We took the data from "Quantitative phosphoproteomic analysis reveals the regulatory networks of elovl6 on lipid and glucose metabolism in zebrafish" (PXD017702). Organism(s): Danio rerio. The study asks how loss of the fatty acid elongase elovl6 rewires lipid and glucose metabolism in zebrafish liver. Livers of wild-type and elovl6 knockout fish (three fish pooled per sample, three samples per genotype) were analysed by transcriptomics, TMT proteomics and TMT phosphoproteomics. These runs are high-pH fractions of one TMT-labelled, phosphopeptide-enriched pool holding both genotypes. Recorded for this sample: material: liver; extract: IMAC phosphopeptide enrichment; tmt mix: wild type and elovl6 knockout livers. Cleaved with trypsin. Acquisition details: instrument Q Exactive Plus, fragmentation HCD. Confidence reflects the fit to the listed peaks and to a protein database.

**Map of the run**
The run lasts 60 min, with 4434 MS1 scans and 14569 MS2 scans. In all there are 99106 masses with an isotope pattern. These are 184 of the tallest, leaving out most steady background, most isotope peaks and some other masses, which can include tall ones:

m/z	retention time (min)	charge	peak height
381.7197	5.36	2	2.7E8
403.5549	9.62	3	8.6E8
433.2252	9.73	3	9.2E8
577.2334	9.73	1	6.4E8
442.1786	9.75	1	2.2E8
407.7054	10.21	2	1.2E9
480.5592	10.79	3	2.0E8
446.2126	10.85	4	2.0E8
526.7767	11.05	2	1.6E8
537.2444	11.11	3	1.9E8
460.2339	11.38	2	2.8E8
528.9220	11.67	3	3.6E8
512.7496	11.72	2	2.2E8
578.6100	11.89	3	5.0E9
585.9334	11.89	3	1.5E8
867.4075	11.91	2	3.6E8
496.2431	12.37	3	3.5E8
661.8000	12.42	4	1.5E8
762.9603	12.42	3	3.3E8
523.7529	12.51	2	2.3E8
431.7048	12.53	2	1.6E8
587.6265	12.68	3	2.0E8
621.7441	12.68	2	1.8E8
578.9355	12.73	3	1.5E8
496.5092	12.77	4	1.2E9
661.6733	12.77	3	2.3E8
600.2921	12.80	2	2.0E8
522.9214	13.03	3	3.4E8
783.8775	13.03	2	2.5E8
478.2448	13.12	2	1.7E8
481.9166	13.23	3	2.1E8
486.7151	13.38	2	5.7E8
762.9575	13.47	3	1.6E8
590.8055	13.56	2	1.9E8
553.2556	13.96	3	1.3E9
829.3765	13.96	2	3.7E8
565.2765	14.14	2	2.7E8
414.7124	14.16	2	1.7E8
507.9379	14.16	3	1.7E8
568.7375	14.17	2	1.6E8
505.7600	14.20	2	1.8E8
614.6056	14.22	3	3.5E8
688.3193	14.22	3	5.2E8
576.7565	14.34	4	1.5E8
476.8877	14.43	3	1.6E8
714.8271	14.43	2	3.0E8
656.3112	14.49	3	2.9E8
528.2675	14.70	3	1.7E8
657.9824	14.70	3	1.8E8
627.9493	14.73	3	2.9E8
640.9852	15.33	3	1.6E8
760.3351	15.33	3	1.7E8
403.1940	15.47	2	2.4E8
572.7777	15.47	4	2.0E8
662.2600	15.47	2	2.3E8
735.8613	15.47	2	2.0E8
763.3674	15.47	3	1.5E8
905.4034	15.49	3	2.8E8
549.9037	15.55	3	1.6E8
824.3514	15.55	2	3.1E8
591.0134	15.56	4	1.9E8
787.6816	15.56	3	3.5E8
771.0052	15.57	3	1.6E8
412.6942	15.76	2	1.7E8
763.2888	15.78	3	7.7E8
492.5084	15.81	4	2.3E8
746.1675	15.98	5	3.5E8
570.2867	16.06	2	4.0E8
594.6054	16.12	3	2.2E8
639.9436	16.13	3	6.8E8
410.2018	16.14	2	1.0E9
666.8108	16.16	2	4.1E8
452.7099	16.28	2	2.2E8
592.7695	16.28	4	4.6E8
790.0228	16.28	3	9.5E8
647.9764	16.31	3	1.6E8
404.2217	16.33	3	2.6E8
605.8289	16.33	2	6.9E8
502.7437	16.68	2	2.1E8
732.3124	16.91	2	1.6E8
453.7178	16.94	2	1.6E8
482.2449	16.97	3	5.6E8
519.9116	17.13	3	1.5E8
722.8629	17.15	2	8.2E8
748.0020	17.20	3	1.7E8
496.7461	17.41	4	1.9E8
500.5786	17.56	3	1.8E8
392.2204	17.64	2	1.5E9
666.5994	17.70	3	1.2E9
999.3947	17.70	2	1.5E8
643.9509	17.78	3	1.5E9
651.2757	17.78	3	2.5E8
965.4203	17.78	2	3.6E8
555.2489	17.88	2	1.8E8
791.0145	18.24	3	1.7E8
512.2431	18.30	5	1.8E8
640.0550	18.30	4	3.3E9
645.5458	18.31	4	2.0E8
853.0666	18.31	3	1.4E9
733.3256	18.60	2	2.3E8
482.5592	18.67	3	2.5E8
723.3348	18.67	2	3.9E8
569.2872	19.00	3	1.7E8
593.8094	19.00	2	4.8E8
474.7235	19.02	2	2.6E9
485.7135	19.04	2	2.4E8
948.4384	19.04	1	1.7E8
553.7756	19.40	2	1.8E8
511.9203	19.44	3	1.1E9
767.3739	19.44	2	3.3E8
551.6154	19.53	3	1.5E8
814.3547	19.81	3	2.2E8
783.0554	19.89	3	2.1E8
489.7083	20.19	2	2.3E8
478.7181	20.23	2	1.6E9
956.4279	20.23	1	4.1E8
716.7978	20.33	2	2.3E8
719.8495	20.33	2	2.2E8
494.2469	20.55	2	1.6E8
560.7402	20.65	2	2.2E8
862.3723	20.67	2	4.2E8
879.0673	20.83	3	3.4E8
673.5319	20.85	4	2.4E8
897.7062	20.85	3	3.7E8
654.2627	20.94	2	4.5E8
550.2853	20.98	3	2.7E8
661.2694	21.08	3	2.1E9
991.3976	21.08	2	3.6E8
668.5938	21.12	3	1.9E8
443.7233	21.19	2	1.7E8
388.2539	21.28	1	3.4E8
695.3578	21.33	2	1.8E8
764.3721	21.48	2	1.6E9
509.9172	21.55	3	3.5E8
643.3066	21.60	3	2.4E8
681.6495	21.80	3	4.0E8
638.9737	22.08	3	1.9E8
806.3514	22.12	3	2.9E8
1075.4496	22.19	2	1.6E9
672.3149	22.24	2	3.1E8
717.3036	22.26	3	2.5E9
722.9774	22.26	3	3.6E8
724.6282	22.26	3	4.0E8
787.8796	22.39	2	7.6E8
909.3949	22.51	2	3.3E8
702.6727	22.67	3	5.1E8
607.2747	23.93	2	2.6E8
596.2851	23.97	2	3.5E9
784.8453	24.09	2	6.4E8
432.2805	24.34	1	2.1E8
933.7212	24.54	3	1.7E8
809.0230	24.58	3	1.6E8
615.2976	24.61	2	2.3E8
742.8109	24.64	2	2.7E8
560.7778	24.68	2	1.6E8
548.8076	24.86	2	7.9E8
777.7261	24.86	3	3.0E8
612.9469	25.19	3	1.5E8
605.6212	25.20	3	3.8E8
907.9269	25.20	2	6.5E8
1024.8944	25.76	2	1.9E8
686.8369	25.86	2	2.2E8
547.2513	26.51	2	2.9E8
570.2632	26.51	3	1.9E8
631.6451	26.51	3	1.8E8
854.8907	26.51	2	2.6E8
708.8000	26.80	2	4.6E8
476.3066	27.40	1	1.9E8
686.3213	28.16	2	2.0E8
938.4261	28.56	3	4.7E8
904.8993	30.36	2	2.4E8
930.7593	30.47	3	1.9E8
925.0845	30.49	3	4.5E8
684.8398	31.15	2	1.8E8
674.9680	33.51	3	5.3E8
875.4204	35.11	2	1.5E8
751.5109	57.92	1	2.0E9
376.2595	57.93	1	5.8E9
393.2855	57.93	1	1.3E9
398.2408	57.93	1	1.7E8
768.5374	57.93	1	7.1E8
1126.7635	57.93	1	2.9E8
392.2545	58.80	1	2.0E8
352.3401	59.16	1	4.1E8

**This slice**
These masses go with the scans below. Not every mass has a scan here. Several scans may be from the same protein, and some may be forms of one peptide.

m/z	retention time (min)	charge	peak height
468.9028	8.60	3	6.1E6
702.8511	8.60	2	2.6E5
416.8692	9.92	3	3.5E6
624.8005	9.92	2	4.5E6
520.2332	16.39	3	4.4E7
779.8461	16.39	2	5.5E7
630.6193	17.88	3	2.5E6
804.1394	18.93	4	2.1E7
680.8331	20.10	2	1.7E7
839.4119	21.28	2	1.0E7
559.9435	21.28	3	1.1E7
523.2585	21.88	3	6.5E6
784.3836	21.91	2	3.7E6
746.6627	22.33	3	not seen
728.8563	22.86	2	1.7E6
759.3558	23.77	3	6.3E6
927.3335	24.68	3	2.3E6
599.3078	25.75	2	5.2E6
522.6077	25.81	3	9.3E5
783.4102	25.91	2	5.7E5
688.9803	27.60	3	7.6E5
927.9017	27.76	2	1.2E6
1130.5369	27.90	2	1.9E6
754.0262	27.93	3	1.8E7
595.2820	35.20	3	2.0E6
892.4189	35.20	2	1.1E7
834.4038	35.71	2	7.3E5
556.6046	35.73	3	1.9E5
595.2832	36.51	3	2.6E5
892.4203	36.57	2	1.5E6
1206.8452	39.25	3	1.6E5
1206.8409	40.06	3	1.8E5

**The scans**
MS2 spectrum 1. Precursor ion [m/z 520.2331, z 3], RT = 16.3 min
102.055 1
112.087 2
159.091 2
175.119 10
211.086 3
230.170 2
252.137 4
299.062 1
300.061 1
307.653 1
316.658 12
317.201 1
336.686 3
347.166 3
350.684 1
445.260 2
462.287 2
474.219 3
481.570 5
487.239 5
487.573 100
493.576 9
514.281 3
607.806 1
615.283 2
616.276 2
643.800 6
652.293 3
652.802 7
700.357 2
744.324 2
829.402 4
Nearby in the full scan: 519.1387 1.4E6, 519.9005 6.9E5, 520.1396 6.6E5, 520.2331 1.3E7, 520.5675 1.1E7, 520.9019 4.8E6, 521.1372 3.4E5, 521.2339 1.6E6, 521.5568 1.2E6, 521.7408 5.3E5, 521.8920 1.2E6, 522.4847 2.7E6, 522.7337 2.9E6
Best hit: (tmt)-SQS(ph)WEERGDR
Conf.: high, 98%
Assignments:
175.119	y1
347.166	y3
252.137	y4 2+
316.658	y5 2+
474.219	y7 2+
317.201	b1
445.260	b2
615.283	y5-NH3
307.653	y5-H2O 2+
744.324	y6-NH3
514.281	b3-H3PO4
700.357	b4-H3PO4
829.402	b5-H3PO4
643.800	b9-H3PO4 2+
487.573	prec-H3PO4 3+
102.055	imm. E
112.087	imm. R-NH3
159.091	imm. W
230.170	intact tag

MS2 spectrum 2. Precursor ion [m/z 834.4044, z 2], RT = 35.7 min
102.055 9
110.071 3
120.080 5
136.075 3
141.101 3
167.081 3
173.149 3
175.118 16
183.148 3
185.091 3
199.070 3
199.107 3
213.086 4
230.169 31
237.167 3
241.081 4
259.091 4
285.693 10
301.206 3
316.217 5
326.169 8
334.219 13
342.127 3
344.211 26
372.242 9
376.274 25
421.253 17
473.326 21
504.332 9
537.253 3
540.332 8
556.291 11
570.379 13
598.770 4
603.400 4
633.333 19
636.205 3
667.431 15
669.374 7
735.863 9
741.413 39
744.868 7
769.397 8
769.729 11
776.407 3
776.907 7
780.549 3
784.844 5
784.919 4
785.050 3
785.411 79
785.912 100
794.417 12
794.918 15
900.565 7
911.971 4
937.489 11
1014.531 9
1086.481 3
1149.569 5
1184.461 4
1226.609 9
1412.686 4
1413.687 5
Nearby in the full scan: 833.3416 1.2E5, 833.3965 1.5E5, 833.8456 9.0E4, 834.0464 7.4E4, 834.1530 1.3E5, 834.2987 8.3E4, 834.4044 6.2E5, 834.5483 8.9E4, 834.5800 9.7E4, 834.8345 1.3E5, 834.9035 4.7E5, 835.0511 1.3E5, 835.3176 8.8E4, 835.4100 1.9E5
Best hit: (tmt)-NPDGGVVS(ph)PDFVR
Conf.: high, 99%
Assignments:
175.118	y1
421.253	y3
633.333	y5
344.211	b1
556.291	b3
769.397	b6
1014.531	y10-H3PO4
1226.609	y12-H3PO4
937.489	b8-H3PO4
1149.569	b10-H3PO4
316.217	a1
785.411	prec-H3PO4 2+
120.080	imm. F
230.169	intact tag
785.912	prec-H3PO4 2+ iso1

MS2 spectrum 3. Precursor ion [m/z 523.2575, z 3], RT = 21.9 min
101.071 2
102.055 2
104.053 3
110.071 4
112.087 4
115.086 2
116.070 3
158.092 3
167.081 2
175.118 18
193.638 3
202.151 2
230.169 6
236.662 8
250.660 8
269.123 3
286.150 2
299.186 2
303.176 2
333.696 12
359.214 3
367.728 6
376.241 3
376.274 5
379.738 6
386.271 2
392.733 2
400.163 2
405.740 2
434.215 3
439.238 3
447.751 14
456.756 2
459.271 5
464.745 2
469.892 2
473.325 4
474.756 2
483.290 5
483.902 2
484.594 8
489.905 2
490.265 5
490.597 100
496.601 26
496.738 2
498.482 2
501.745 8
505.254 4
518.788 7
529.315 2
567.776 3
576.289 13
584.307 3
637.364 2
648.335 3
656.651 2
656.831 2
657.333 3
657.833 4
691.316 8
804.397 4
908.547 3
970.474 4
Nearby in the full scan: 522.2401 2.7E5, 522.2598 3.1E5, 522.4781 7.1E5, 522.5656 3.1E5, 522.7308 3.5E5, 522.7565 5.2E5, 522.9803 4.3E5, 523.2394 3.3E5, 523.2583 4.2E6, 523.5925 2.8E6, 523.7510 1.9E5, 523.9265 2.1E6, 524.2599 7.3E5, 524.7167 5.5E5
Best hit: (tmt)-RNPS(ph)LDAAMQR
Conf.: high, 99%
Assignments:
175.118	y1
303.176	y2
434.215	y3
505.254	y4
576.289	y5
691.316	y6
804.397	y7
386.271	b1
193.638	b1 2+
250.660	b2 2+
299.186	b3 2+
496.738	b6 2+
567.776	b8 2+
158.092	y1-NH3
286.150	y2-NH3
970.474	y9-H3PO4
483.290	b2-NH3
333.696	b4-H3PO4 2+
447.751	b6-H3PO4 2+
518.788	b8-H3PO4 2+
584.307	b9-H3PO4 2+
648.335	b10-H3PO4 2+
490.597	prec-H3PO4 3+
101.071	imm. Q
104.053	imm. M
112.087	imm. R-NH3
230.169	intact tag

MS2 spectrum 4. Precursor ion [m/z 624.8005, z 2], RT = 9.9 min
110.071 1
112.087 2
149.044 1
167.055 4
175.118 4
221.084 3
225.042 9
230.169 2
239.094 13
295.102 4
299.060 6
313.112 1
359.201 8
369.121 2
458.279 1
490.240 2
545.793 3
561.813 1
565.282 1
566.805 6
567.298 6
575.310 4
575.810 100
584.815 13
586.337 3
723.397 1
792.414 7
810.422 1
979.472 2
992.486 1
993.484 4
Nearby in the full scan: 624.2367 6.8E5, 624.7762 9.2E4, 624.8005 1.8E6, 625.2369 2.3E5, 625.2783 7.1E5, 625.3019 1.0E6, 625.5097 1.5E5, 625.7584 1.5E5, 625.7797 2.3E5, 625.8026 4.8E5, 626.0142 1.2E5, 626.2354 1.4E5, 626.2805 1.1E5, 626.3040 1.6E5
Best hit: (tmt)-EVQHS(ph)PSR
Conf.: fairly high, 90%
Could also be: (tmt)-EVQHSPS(ph)R, very low, 10%
Assignments for the first candidate:
175.118	y1
359.201	y3
458.279	b2
586.337	b3
723.397	b4
565.282	y5-H3PO4
792.414	b5-H3PO4
575.810	prec-H3PO4 2+
110.071	imm. H
112.087	imm. R-NH3
230.169	intact tag

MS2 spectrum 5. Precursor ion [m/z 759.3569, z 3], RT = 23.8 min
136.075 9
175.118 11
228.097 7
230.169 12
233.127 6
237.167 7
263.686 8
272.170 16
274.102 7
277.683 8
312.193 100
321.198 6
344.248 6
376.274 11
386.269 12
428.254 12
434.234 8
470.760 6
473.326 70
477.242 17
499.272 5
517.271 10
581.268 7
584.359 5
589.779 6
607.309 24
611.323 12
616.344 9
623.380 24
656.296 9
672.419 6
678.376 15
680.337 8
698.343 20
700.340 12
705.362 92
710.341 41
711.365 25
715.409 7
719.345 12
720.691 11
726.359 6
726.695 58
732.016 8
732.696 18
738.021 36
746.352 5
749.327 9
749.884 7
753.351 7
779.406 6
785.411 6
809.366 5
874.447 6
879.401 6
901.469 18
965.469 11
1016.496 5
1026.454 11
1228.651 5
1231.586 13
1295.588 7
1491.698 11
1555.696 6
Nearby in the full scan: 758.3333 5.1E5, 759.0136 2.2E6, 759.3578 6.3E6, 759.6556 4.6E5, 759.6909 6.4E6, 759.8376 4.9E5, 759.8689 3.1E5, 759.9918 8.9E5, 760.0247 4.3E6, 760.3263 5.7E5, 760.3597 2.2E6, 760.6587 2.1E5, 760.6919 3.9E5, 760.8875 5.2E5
Best hit: (tmt)-RPAS(ph)PYGGTDGEVVM(ox)ATSR
Conf.: high, 99%
Assignments:
175.118	y1
434.234	y4
581.268	y5
680.337	y6
779.406	y7
965.469	y9
1295.588	y13
1555.696	y15
386.269	b1
277.683	b3 2+
656.296	b10 2+
749.327	b12 2+
517.271	y5-CH4SO
715.409	y7-CH4SO
901.469	y9-CH4SO
1016.496	y10-CH4SO
1231.586	y13-CH4SO
1491.698	y15-CH4SO
623.380	b4-H3PO4
312.193	b4-H3PO4 2+
470.760	b7-H3PO4 2+
499.272	b8-H3PO4 2+
589.779	b9-H2O 2+
607.309	b10-H3PO4 2+
700.340	b12-H3PO4 2+
726.695	prec-H3PO4 3+
738.021	prec-CH4SO 3+
753.351	prec-H2O 3+
274.102	GTD internal
136.075	imm. Y
230.169	intact tag

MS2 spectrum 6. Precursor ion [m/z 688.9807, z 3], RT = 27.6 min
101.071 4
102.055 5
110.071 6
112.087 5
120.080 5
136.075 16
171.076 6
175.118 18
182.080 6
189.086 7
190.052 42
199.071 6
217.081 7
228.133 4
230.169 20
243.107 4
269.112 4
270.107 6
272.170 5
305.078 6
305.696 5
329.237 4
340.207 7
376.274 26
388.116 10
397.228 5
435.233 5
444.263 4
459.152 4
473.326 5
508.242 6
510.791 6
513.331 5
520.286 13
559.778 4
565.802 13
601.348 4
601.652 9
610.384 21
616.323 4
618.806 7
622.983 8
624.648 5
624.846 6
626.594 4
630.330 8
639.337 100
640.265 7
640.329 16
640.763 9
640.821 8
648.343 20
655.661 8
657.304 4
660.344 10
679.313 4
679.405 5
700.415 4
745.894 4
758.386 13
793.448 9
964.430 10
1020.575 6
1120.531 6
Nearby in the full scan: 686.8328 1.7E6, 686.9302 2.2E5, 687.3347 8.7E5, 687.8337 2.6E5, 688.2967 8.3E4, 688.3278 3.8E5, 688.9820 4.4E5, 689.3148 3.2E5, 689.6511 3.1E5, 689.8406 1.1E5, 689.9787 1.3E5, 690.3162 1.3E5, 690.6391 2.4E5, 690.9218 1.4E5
Best hit: (ac)-M(ox)DTANQDINLNS(ph)PHK(tmt)
Conf.: high, 99%
Assignments:
376.274	y1
513.331	y2
610.384	y3
305.696	y3 2+
559.778	y7 2+
616.323	y8 2+
190.052	b1
305.078	b2
679.405	y4-H3PO4
340.207	y4-H3PO4 2+
793.448	y5-H3PO4
397.228	y5-H3PO4 2+
1020.575	y7-H3PO4
510.791	y7-H3PO4 2+
624.846	y9-H3PO4 2+
745.894	y11-H3PO4 2+
388.116	b3-H2O
459.152	b4-H2O
101.071	imm. Q
110.071	imm. H
230.169	intact tag

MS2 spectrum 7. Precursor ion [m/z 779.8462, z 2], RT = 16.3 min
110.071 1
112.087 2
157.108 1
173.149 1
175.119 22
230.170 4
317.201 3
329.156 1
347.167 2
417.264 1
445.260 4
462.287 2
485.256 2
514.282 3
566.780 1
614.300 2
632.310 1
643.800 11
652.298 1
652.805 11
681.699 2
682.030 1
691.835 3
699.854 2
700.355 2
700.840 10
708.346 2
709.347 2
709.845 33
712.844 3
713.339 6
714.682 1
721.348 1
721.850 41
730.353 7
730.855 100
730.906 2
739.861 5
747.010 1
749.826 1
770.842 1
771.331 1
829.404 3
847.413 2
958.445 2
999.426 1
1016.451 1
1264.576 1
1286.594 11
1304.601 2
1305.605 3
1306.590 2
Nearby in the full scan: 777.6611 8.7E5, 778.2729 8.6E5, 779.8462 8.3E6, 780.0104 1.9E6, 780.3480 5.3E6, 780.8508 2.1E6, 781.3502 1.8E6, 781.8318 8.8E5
The same neutral mass as scan 1, in a different charge state and at about the same time. Recurring here: scan 1's b1, b2, y1 and y3.
Best hit: (tmt)-SQS(ph)WEERGDR
Conf.: high, 99%
Assignments:
175.119	y1
347.167	y3
632.310	y5
317.201	b1
445.260	b2
157.108	y1-H2O
329.156	y3-H2O
485.256	y4-H2O
614.300	y5-H2O
1016.451	y8-H3PO4
514.282	b3-H3PO4
700.355	b4-H3PO4
829.404	b5-H3PO4
958.445	b6-H3PO4
1286.594	b9-H3PO4
643.800	b9-H3PO4 2+
417.264	a2
730.855	prec-H3PO4 2+
770.842	prec-H2O 2+
771.331	prec-NH3 2+
112.087	imm. R-NH3
230.170	intact tag

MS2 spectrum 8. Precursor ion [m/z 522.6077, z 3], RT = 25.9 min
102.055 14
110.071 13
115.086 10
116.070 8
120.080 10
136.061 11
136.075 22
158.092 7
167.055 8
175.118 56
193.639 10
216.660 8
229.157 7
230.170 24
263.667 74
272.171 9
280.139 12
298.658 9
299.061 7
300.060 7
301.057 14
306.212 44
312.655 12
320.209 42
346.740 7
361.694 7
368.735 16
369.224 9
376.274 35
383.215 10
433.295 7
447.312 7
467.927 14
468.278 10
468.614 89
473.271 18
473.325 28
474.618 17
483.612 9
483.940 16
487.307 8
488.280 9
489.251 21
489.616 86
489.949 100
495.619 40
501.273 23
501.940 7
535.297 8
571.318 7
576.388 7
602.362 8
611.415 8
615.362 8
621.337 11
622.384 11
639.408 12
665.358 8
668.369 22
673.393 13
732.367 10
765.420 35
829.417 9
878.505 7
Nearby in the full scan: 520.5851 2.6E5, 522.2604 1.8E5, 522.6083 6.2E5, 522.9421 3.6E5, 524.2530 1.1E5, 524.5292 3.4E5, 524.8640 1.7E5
Best hit: (tmt)-RAS(ph)LPPM(ox)ALER
Conf.: high, 99%
Assignments:
175.118	y1
488.280	y4
732.367	y6
829.417	y7
193.639	b1 2+
229.157	b2 2+
312.655	b3 2+
158.092	y1-NH3
571.318	y5-CH4SO
668.369	y6-CH4SO
765.420	y7-CH4SO
878.505	y8-CH4SO
263.667	b3-H3PO4 2+
639.408	b4-H3PO4
320.209	b4-H3PO4 2+
368.735	b5-H3PO4 2+
489.949	prec-H3PO4 3+
501.273	prec-CH4SO 3+
102.055	imm. E
230.170	intact tag

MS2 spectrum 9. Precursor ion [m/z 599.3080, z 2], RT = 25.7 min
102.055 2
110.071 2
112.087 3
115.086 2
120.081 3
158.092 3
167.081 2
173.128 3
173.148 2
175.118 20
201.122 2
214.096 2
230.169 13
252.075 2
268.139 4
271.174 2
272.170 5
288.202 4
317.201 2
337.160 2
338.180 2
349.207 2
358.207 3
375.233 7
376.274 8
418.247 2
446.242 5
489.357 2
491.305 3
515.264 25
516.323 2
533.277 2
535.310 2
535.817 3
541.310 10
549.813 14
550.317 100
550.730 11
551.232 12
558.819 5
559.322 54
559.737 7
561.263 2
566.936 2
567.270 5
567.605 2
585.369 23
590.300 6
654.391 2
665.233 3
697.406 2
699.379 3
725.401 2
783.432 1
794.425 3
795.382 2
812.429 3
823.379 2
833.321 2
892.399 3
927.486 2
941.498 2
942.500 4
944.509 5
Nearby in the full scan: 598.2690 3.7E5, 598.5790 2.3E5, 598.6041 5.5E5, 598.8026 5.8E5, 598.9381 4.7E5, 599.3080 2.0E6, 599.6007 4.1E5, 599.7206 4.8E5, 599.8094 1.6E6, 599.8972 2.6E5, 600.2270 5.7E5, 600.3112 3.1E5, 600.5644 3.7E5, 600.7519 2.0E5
Best hit: (tmt)-SES(ph)PISIR
Conf.: high, 99%
Assignments:
175.118	y1
288.202	y2
375.233	y3
585.369	y5
317.201	b1
446.242	b2
823.379	b5
158.092	y1-NH3
271.174	y2-NH3
358.207	y3-NH3
654.391	y6-H3PO4
783.432	y7-H3PO4
515.264	b3-H3PO4
725.401	b5-H3PO4
812.429	b6-H3PO4
892.399	b6-H2O
418.247	a2
795.382	a5
550.317	prec-H3PO4 2+
590.300	prec-H2O 2+
173.128	IS-CO internal
201.122	IS internal
102.055	imm. E
112.087	imm. R-NH3
230.169	intact tag

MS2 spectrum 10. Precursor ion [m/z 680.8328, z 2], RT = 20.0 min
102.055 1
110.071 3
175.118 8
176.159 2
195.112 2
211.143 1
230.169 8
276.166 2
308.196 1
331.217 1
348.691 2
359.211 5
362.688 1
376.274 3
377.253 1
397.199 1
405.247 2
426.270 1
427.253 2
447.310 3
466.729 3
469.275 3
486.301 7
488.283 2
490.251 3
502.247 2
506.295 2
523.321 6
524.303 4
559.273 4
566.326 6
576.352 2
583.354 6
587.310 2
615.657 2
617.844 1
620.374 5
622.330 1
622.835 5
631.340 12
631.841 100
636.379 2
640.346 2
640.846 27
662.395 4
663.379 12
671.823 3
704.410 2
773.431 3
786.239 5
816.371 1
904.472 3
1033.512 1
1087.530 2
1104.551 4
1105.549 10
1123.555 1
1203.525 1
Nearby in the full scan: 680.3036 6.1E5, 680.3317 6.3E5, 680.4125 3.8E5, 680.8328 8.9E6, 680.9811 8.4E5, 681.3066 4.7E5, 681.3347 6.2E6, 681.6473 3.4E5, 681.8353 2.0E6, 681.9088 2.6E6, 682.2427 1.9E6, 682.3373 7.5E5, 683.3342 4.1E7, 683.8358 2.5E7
Best hit: (tmt)-EMS(ph)QEAK(tmt)
Conf.: high, 99%
Assignments:
376.274	y1
447.310	y2
576.352	y3
704.410	y4
359.211	b1
490.251	b2
773.431	y5-H3PO4
904.472	y6-H3PO4
559.273	b3-H3PO4
816.371	b5-H3PO4
331.217	a1
631.841	prec-H3PO4 2+
671.823	prec-H2O 2+
102.055	imm. E
230.169	intact tag

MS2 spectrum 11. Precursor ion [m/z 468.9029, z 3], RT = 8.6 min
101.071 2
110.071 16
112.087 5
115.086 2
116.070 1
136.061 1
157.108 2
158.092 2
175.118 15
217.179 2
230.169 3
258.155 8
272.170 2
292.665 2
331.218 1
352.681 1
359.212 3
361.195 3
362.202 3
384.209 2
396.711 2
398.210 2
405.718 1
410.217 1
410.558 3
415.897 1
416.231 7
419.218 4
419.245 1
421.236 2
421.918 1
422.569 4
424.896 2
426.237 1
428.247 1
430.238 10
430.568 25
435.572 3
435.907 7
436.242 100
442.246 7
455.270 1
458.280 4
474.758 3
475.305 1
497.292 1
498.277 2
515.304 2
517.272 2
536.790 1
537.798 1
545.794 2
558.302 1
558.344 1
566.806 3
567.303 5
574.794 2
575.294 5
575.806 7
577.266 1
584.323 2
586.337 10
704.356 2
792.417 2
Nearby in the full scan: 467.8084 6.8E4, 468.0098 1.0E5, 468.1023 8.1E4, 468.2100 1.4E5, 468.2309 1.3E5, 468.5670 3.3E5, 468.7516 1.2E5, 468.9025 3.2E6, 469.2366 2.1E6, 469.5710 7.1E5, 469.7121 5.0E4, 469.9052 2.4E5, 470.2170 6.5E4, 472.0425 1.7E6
Relative to scan 4, this peptide measures about 156.10 Da heavier. Shared peaks include scan 4's b2, b3 and y1. Shifted by that mass: that scan's y3 to 515.304 (y4 here).
Best hit: (tmt)-EVQHS(ph)PSRR
Conf.: high, 99%
Assignments:
175.118	y1
331.218	y2
515.304	y4
258.155	y4 2+
359.212	b1
458.280	b2
586.337	b3
362.202	b4 2+
157.108	y1-H2O
158.092	y1-NH3
497.292	y4-H2O
498.277	y4-NH3
584.323	y5-H3PO4
292.665	y5-H3PO4 2+
361.195	y6-H3PO4 2+
474.758	y8-H3PO4 2+
792.417	b5-H3PO4
396.711	b5-H3PO4 2+
566.806	b8-H3PO4 2+
558.344	a3
436.242	prec-H3PO4 3+
101.071	imm. Q
110.071	imm. H
112.087	imm. R-NH3
230.169	intact tag
567.303	b8-H3PO4 2+ iso1

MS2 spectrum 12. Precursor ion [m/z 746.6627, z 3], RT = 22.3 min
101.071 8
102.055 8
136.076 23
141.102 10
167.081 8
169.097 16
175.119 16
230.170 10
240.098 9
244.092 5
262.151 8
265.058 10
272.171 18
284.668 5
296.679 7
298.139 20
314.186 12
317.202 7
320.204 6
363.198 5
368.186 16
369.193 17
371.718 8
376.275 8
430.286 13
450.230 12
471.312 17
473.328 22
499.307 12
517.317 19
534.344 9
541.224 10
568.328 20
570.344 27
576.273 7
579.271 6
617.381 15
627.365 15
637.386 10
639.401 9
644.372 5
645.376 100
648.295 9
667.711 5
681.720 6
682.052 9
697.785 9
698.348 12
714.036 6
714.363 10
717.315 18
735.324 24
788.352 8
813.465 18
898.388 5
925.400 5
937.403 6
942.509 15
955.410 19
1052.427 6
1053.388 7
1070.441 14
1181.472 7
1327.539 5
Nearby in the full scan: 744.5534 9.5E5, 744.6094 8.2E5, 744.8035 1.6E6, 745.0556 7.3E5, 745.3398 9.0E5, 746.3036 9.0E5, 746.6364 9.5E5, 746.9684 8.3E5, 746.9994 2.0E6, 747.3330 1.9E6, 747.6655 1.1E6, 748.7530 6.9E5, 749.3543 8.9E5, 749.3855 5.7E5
Best hit: (tmt)-SLSQPAEQDGYSS(ph)ESTSR
Conf.: fairly high, 90%
Could also be: (tmt)-SLSQPAEQDGYS(ph)SESTSR, very low, 5%
Assignments for the first candidate:
175.119	y1
262.151	y2
363.198	y3
450.230	y4
579.271	y5
1053.388	y9
317.202	b1
430.286	b2
517.317	b3
645.376	b4
813.465	b6
942.509	b7
648.295	y6-H3PO4
735.324	y7-H3PO4
898.388	y8-H3PO4
955.410	y9-H3PO4
1070.441	y10-H3PO4
1327.539	y12-H3PO4
499.307	b3-H2O
627.365	b4-H2O
617.381	a4
141.102	PA-CO internal
169.097	PA internal
244.092	QD internal
298.139	PAE internal
541.224	PAEQD internal
101.071	imm. Q
102.055	imm. E
136.076	imm. Y
230.170	intact tag

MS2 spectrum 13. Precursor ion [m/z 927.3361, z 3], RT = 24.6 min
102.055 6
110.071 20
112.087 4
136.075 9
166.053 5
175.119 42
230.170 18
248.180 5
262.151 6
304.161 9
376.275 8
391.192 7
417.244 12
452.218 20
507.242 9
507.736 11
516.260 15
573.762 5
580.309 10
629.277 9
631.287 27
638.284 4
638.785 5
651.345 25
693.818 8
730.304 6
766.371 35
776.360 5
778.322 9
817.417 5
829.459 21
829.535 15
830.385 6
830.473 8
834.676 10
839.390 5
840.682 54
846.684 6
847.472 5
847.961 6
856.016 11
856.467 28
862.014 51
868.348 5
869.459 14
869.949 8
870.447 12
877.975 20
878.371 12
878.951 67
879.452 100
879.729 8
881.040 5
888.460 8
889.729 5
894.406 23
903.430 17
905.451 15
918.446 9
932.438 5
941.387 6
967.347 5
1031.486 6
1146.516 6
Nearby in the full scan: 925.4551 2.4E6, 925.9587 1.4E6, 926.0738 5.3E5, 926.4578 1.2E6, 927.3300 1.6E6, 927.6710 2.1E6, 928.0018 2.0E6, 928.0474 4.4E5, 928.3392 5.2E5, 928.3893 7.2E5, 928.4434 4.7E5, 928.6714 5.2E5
Best hit: (tmt)-GNDDM(ox)YS(ph)DS(ph)DEDQHDAYLER
Conf.: fairly high, 95%
Assignments:
175.119	y1
304.161	y2
417.244	y3
580.309	y4
651.345	y5
766.371	y6
903.430	y7
452.218	y7 2+
1031.486	y8
1146.516	y9
573.762	y9 2+
638.284	y10 2+
516.260	b3
631.287	b4
778.322	b5
941.387	b6
507.242	y8-H2O 2+
507.736	y8-NH3 2+
629.277	y10-H2O 2+
730.304	y12-H3PO4 2+
102.055	imm. E
110.071	imm. H
112.087	imm. R-NH3
136.075	imm. Y
230.170	intact tag
638.785	y10 2+ iso1

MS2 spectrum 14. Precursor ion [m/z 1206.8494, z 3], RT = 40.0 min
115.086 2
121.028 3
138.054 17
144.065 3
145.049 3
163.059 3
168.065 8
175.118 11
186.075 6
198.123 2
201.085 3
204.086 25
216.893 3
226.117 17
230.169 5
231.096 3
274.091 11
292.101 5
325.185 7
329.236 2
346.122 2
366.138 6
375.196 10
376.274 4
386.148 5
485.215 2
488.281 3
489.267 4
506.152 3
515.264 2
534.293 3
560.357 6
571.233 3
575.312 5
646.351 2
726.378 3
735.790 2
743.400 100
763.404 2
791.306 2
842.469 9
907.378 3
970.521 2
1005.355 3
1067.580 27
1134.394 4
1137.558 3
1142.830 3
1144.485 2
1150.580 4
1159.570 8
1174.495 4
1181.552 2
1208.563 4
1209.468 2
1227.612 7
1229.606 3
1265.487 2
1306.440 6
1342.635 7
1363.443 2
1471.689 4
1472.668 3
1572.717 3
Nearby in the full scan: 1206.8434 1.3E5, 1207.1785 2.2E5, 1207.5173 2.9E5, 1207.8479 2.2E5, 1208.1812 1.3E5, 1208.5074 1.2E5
Best hit: (tmt)-VC(cam)S(ph)SM(ox)DEGDGPGSEAELTEDC(cam)PQVPASIAER
Conf.: low, 45%
Could also be: (tmt)-VC(cam)SS(ph)M(ox)DEGDGPGSEAELTEDC(cam)PQVPASIAER, low, 45%
Assignments for the first candidate:
175.118	y1
375.196	y3
488.281	y4
575.312	y5
646.351	y6
743.400	y7
842.469	y8
970.521	y9
1067.580	y10
534.293	y10 2+
1227.612	y11
1342.635	y12
1471.689	y13
1572.717	y14
329.236	b1
489.267	b2
1005.355	b6
1134.394	b7
1306.440	b9
726.378	y7-NH3
907.378	b6-H3PO4
1265.487	b10-H3PO4
198.123	PQ-CO internal
201.085	EA internal
226.117	PQ internal
231.096	TE internal
325.185	PQV internal
346.122	TED internal
386.148	C(cam)PQ internal
485.215	C(cam)PQV internal
506.152	TEDC(cam) internal
571.233	PGSEAE internal
230.169	intact tag

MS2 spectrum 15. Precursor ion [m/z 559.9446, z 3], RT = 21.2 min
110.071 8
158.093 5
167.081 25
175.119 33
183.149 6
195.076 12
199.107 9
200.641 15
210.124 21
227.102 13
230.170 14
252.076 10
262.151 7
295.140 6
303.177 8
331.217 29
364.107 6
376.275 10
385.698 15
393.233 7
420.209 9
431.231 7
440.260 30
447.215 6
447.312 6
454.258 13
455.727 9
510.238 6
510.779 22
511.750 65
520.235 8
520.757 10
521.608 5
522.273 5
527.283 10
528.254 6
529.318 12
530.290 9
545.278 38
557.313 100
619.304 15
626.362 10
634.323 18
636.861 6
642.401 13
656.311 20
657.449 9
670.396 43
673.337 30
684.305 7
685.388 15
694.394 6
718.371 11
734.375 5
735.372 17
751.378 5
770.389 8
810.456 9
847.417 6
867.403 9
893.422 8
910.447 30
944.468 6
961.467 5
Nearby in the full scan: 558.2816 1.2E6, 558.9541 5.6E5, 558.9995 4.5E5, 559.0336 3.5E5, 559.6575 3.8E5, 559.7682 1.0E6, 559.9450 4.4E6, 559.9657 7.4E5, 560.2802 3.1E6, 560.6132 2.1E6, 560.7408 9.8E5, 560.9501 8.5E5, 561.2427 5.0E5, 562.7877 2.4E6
Best hit: (tmt)-TPEIAS(ph)PQNQQR
Conf.: high, 99%
Assignments:
175.119	y1
303.177	y2
431.231	y3
545.278	y4
673.337	y5
770.389	y6
385.698	y6 2+
331.217	b1
557.313	b3
670.396	b4
158.093	y1-NH3
528.254	y4-NH3
656.311	y5-NH3
420.209	y7-H3PO4 2+
910.447	y8-H3PO4
455.727	y8-H3PO4 2+
810.456	b6-H3PO4
529.318	a3
642.401	a4
527.283	prec-H3PO4 3+
199.107	PE-CO internal
227.102	PE internal
230.170	intact tag

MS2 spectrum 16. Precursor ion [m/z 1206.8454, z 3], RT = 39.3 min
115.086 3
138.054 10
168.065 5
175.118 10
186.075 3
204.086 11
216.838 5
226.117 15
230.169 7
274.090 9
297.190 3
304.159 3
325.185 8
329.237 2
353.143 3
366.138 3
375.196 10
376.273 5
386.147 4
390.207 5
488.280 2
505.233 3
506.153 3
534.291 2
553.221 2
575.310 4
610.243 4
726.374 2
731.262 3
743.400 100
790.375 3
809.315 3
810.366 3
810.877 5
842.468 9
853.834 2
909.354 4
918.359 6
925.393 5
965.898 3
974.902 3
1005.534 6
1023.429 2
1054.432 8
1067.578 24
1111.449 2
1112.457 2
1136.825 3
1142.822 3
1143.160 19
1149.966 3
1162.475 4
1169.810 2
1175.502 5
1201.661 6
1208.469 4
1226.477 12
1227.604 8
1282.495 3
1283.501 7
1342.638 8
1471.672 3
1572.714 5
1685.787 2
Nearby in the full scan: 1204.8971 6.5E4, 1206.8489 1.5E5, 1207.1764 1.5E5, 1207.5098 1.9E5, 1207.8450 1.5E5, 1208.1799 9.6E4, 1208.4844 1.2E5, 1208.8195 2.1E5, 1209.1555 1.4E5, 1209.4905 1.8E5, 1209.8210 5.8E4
Best hit: (tmt)-VC(cam)SSM(ox)DEGDGPGS(ph)EAELTEDC(cam)PQVPASIAER
Conf.: high, 99%
Assignments:
175.118	y1
304.159	y2
375.196	y3
488.280	y4
575.310	y5
743.400	y7
842.468	y8
1067.578	y10
534.291	y10 2+
1227.604	y11
1342.638	y12
1471.672	y13
1572.714	y14
329.237	b1
810.366	b5
925.393	b6
1054.432	b7
1111.449	b8
1226.477	b9
1283.501	b10
726.374	y7-NH3
1162.475	b9-CH4SO
1208.469	b9-H2O
226.117	PQ internal
325.185	PQV internal
386.147	C(cam)PQ internal
506.153	TEDC(cam) internal
230.169	intact tag
1112.457	b8 iso1

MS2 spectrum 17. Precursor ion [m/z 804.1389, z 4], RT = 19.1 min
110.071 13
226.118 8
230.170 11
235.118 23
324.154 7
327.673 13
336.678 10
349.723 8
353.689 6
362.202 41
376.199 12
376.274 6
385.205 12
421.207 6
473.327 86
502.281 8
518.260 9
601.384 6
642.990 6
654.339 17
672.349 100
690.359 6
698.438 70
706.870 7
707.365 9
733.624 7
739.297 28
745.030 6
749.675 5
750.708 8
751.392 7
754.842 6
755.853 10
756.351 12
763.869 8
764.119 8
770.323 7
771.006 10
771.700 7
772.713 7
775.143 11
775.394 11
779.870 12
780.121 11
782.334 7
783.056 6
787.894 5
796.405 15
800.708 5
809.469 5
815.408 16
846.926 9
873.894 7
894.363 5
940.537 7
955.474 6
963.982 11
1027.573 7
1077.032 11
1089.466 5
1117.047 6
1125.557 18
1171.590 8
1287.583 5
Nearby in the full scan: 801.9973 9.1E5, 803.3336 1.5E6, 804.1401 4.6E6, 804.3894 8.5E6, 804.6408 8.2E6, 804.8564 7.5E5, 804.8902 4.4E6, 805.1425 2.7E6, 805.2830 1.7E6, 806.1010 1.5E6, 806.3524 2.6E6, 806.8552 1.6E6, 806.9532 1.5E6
Best hit: (tmt)-SANS(ph)TPPPPEPHTPSDQHSNQPQPK(tmt)
Conf.: medium, 70%
Could also be: (tmt)-SANST(ph)PPPPEPHTPSDQHSNQPQPK(tmt), very low, 30%
Assignments for the first candidate:
376.274	y1
473.327	y2
601.384	y3
698.438	y4
349.723	y4 2+
940.537	y6
1027.573	y7
796.405	y12 2+
846.926	y13 2+
963.982	y15 2+
642.990	y15 3+
1077.032	y17 2+
1125.557	y18 2+
750.708	y18 3+
783.056	y19 3+
815.408	y20 3+
502.281	b3
770.323	b5
1287.583	b10
809.469	y5-NH3
787.894	y12-NH3 2+
955.474	y15-NH3 2+
1117.047	y18-NH3 2+
672.349	b5-H3PO4
226.118	QP internal
235.118	PH internal
324.154	PPE internal
421.207	PPPE internal
518.260	PPPPE internal
110.071	imm. H
230.170	intact tag

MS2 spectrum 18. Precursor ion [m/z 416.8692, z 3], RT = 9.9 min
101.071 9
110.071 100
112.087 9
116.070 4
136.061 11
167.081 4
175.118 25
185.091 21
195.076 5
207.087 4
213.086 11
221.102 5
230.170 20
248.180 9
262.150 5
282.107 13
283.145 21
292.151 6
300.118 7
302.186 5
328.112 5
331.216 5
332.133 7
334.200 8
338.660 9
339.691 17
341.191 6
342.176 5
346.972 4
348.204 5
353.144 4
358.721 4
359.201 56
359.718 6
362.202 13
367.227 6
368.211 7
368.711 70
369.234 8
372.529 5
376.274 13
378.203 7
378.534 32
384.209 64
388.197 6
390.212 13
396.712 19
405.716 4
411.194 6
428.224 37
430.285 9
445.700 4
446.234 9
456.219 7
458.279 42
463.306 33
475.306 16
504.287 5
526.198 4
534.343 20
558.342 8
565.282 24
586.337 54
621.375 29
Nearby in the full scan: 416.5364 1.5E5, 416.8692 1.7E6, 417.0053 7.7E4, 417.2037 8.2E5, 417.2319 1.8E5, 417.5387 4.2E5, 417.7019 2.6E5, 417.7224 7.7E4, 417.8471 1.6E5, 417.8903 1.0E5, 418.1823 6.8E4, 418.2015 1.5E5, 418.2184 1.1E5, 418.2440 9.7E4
The same neutral mass as scan 4, at another charge and at about the same time. Recurring here: scan 4's b2, b3, y1 and y3.
Best hit: (tmt)-EVQHS(ph)PSR
Conf.: high, 99%
Assignments:
175.118	y1
262.150	y2
359.201	y3
526.198	y4
332.133	y5 2+
458.279	b2
586.337	b3
362.202	b4 2+
445.700	b5 2+
341.191	y3-H2O
342.176	y3-NH3
428.224	y4-H3PO4
565.282	y5-H3PO4
283.145	y5-H3PO4 2+
396.712	b5-H3PO4 2+
331.216	a1
430.285	a2
558.342	a3
384.209	prec-H3PO4 3+
411.194	prec-NH3 3+
167.081	PS-H2O internal
185.091	PS internal
101.071	imm. Q
110.071	imm. H
112.087	imm. R-NH3
230.170	intact tag

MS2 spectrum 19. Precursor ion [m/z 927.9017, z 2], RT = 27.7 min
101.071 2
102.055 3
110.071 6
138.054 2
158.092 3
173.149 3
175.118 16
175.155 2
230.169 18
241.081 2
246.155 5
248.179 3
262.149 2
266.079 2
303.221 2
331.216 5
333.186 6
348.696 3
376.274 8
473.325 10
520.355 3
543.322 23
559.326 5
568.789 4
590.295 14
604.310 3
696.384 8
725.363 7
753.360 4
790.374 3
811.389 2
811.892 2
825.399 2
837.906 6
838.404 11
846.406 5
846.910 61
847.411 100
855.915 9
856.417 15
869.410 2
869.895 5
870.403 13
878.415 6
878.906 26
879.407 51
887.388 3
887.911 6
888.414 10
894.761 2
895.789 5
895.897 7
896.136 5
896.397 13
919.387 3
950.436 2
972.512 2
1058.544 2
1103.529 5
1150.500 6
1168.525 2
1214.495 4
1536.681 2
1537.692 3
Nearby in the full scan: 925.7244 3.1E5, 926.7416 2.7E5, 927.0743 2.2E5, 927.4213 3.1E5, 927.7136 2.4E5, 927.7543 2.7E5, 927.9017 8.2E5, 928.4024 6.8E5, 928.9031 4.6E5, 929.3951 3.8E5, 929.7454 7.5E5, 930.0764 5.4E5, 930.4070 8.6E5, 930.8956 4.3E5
Best hit: (tmt)-TGSDYM(ox)NMS(ph)PISAR
Conf.: medium, 75%
Could also be: (tmt)-TGSDYMNM(ox)S(ph)PISAR, very low, 25%
Assignments for the first candidate:
175.118	y1
246.155	y2
333.186	y3
543.322	y5
331.216	b1
590.295	b4
753.360	b5
158.092	y1-NH3
950.436	b7-CH4SO
1214.495	b9-H3PO4
303.221	a1
725.363	a5
878.906	prec-H3PO4 2+
895.897	prec-CH4SO 2+
919.387	prec-NH3 2+
230.169	intact tag
879.407	prec-H3PO4 2+ iso1
896.397	prec-CH4SO 2+ iso1

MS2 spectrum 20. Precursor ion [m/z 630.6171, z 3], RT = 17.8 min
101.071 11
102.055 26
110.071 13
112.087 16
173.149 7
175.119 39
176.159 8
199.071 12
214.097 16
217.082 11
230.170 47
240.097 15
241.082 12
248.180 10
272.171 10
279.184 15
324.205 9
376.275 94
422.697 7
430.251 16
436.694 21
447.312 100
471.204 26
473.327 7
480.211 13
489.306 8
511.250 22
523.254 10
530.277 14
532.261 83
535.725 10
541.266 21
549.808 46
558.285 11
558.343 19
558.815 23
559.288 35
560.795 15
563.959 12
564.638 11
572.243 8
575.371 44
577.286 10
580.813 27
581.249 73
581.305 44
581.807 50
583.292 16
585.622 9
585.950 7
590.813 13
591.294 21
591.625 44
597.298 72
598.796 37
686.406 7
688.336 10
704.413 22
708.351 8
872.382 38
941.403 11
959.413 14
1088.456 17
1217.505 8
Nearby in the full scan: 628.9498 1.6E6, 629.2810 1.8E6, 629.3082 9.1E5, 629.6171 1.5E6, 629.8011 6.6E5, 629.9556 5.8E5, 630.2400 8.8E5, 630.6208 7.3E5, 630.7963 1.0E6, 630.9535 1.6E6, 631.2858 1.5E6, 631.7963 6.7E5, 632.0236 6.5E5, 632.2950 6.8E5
Best hit: (tmt)-EAEES(ph)DSEEQAK(tmt)
Conf.: high, 98%
Assignments:
376.275	y1
447.312	y2
575.371	y3
704.413	y4
430.251	b2
559.288	b3
688.336	b4
558.343	y3-NH3
686.406	y4-H2O
872.382	b6-H3PO4
959.413	b7-H3PO4
1088.456	b8-H3PO4
1217.505	b9-H3PO4
101.071	imm. Q
102.055	imm. E
230.170	intact tag

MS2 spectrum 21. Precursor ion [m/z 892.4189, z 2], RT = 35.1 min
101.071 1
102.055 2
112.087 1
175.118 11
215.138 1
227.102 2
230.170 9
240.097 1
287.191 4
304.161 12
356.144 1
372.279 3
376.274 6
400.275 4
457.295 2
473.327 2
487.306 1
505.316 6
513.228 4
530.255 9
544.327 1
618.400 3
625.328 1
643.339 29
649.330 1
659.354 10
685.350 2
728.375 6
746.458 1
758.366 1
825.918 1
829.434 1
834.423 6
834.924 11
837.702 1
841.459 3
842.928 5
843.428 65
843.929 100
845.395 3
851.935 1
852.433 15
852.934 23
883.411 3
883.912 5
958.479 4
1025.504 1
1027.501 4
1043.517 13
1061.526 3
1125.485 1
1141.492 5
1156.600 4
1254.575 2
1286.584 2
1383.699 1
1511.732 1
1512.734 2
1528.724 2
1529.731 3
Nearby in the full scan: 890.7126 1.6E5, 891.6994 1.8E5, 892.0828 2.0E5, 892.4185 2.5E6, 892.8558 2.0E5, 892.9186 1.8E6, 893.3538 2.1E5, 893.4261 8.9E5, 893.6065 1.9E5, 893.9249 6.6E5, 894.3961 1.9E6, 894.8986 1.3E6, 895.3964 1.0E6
Best hit: (tmt)-GLGSDS(ph)ISDLPEER
Conf.: high, 99%
Assignments:
175.118	y1
304.161	y2
530.255	y4
643.339	y5
758.366	y6
845.395	y7
958.479	y8
1125.485	y9
287.191	b1
400.275	b2
457.295	b3
544.327	b4
659.354	b5
1141.492	b9
1254.575	b10
513.228	y4-NH3
625.328	y5-H2O
1027.501	y9-H3PO4
1286.584	y12-H3PO4
728.375	b6-H3PO4
841.459	b7-H3PO4
1043.517	b9-H3PO4
1156.600	b10-H3PO4
1511.732	b13-H3PO4
372.279	a2
843.428	prec-H3PO4 2+
883.411	prec-H2O 2+
227.102	PE internal
356.144	PEE internal
102.055	imm. E
112.087	imm. R-NH3
230.170	intact tag
843.929	prec-H3PO4 2+ iso1
883.912	prec-H2O 2+ iso1
1512.734	b13-H3PO4 iso1

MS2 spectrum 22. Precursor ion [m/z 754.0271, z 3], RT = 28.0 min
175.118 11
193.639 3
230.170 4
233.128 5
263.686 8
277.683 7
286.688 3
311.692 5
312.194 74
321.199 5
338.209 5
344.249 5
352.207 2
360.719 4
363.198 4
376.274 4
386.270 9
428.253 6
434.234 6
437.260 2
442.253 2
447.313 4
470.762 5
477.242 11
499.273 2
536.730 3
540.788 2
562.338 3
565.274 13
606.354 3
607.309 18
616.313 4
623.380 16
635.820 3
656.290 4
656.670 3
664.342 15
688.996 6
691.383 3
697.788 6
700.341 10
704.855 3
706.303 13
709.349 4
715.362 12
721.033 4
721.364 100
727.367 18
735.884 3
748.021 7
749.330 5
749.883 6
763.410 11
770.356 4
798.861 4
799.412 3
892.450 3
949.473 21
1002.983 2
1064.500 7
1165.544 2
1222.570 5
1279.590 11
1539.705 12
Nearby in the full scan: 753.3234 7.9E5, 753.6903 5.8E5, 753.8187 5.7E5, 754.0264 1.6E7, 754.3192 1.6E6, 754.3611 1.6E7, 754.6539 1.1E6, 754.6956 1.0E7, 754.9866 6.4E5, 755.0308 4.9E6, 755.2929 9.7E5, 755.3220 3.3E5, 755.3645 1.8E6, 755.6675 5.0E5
Relative to scan 5, this peptide measures about 15.99 Da lighter. The peaks in common include that scan's b1, b3 2+, b12 2+, y1 and y4. Moved by the same mass: scan 5's y5 to 565.274, y6 to 664.342, y7 to 763.410, y9 to 949.473, y13 to 1279.590.
Best hit: (tmt)-RPAS(ph)PYGGTDGEVVMATSR
Conf.: high, 99%
Assignments:
175.118	y1
363.198	y3
434.234	y4
565.274	y5
664.342	y6
763.410	y7
892.450	y8
949.473	y9
1064.500	y10
1165.544	y11
1222.570	y12
1279.590	y13
1539.705	y15
770.356	y15 2+
386.270	b1
193.639	b1 2+
277.683	b3 2+
721.364	b4
749.330	b12 2+
798.861	b13 2+
623.380	b4-H3PO4
312.194	b4-H3PO4 2+
360.719	b5-H3PO4 2+
442.253	b6-H3PO4 2+
470.762	b7-H3PO4 2+
499.273	b8-H3PO4 2+
607.309	b10-H3PO4 2+
635.820	b11-H3PO4 2+
700.341	b12-H3PO4 2+
799.412	b14-H3PO4 2+
748.021	prec-H2O 3+
230.170	intact tag

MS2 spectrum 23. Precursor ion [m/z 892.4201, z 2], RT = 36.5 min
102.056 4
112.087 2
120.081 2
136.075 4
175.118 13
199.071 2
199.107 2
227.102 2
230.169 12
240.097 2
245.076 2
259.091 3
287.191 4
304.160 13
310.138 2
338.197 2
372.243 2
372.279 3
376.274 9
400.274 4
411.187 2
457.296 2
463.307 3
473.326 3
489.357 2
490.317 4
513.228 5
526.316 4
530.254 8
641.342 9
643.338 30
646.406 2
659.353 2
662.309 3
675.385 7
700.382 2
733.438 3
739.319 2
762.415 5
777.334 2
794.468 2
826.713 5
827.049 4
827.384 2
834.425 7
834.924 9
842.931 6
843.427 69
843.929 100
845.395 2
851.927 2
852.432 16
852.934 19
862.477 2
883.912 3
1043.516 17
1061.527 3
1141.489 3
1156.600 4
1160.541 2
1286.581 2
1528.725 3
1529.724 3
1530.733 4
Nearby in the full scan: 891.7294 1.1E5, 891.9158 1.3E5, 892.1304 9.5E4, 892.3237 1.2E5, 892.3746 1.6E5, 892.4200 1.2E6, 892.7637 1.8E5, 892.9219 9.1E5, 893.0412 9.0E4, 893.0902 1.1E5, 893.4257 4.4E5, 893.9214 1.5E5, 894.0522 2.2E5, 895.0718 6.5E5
The same precursor as scan 21. A modification may sit on another residue here, which would move the fragments between the two sites. Shared peaks include scan 21's b2, b3, b9, y1, y2, y4, y5 and y7.
Best hit: (tmt)-GLGS(ph)DSISDLPEER
Conf.: high, 98%
Assignments:
175.118	y1
304.160	y2
530.254	y4
643.338	y5
845.395	y7
1160.541	y10
287.191	b1
400.274	b2
457.296	b3
739.319	b5
1141.489	b9
513.228	y4-NH3
827.384	y7-H2O
1286.581	y12-H3PO4
526.316	b4-H3PO4
641.342	b5-H3PO4
1043.516	b9-H3PO4
1156.600	b10-H3PO4
372.279	a2
843.427	prec-H3PO4 2+
199.107	PE-CO internal
227.102	PE internal
259.091	EE internal
102.056	imm. E
112.087	imm. R-NH3
230.169	intact tag
843.929	prec-H3PO4 2+ iso1

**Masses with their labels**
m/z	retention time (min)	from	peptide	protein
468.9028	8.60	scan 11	(tmt)-EVQHS(ph)PSRR	ahctf1
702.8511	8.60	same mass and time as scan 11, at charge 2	(tmt)-EVQHS(ph)PSRR	ahctf1
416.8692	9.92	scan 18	(tmt)-EVQHS(ph)PSR	ahctf1
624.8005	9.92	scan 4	(tmt)-EVQHS(ph)PSR (site uncertain)	ahctf1
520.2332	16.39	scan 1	(tmt)-SQS(ph)WEERGDR	gigyf2
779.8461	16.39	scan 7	(tmt)-SQS(ph)WEERGDR	gigyf2
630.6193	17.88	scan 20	(tmt)-EAEES(ph)DSEEQAK(tmt)	si:ch73-138n13.1
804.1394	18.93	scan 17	(tmt)-SANS(ph)TPPPPEPHTPSDQHSNQPQPK(tmt) (site uncertain)	si:ch73-335l21.1
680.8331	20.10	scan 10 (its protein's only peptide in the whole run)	(tmt)-EMS(ph)QEAK(tmt)	thoc2 (rests on one peptide)
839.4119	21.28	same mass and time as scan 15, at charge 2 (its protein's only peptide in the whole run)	(tmt)-TPEIAS(ph)PQNQQR	sfpq (rests on one peptide)
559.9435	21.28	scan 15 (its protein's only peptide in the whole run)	(tmt)-TPEIAS(ph)PQNQQR	sfpq (rests on one peptide)
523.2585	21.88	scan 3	(tmt)-RNPS(ph)LDAAMQR	si:ch73-138n13.1
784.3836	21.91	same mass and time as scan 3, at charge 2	(tmt)-RNPS(ph)LDAAMQR	si:ch73-138n13.1
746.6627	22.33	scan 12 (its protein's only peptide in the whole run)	(tmt)-SLSQPAEQDGYSS(ph)ESTSR (site uncertain)	setd2 (rests on one peptide)
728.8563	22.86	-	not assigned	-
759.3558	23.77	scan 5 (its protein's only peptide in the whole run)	(tmt)-RPAS(ph)PYGGTDGEVVM(ox)ATSR	sox5 (rests on one peptide)
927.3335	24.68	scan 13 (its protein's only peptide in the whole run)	(tmt)-GNDDM(ox)YS(ph)DS(ph)DEDQHDAYLER	ssrp1b (rests on one peptide)
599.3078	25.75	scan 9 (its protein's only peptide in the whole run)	(tmt)-SES(ph)PISIR	micall1a (rests on one peptide)
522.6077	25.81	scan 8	(tmt)-RAS(ph)LPPM(ox)ALER	si:ch73-335l21.1
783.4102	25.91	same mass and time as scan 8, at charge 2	(tmt)-RAS(ph)LPPM(ox)ALER	si:ch73-335l21.1
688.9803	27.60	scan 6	(ac)-M(ox)DTANQDINLNS(ph)PHK(tmt)	tpd52l2b
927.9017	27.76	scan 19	(tmt)-TGSDYM(ox)NMS(ph)PISAR (site uncertain)	si:ch73-335l21.1
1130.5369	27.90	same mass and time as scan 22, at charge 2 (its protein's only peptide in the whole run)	(tmt)-RPAS(ph)PYGGTDGEVVMATSR	sox5 (rests on one peptide)
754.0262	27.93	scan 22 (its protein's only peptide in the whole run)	(tmt)-RPAS(ph)PYGGTDGEVVMATSR	sox5 (rests on one peptide)
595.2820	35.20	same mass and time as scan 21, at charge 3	(tmt)-GLGSDS(ph)ISDLPEER	tpd52l2b
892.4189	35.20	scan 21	(tmt)-GLGSDS(ph)ISDLPEER	tpd52l2b
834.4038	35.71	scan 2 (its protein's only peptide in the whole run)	(tmt)-NPDGGVVS(ph)PDFVR	sardh (rests on one peptide)
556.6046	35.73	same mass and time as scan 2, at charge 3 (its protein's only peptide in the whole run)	(tmt)-NPDGGVVS(ph)PDFVR	sardh (rests on one peptide)
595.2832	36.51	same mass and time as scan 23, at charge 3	(tmt)-GLGS(ph)DSISDLPEER	tpd52l2b
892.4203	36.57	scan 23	(tmt)-GLGS(ph)DSISDLPEER	tpd52l2b
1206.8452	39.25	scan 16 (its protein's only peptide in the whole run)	(tmt)-VC(cam)SSM(ox)DEGDGPGS(ph)EAELTEDC(cam)PQVPASIAER	dclk1b (rests on one peptide)
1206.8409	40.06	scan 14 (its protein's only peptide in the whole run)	(tmt)-VC(cam)S(ph)SM(ox)DEGDGPGSEAELTEDC(cam)PQVPASIAER (site uncertain)	dclk1b (rests on one peptide)

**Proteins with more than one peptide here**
- Scans 3 and 20: 2 peptides of Uncharacterized protein si:ch73-138n13.1 isoform X1 (si:ch73-138n13.1, A0A8M1RDQ1). These scans cover residues 801-811 and 1712-1723 of its 1823 residues.
- Scans 4, 11 and 18: 2 peptides of AT hook-containing transcription factor 1 (ahctf1, A0A8N7T6T7). These scans cover residues 2029-2037 of its 2527 residues.
- Scans 6, 21 and 23: 2 peptides of Tpd52 like 2b isoform X1 (tpd52l2b, A0A8M9PWB5). These scans cover residues 1-29 of its 245 residues.
- Scans 8, 17 and 19: 3 peptides of Insulin receptor substrate 1-B isoform X1 (si:ch73-335l21.1, A0A8M9QHL3). These scans cover residues 511-521 and 685-723 of its 1249 residues.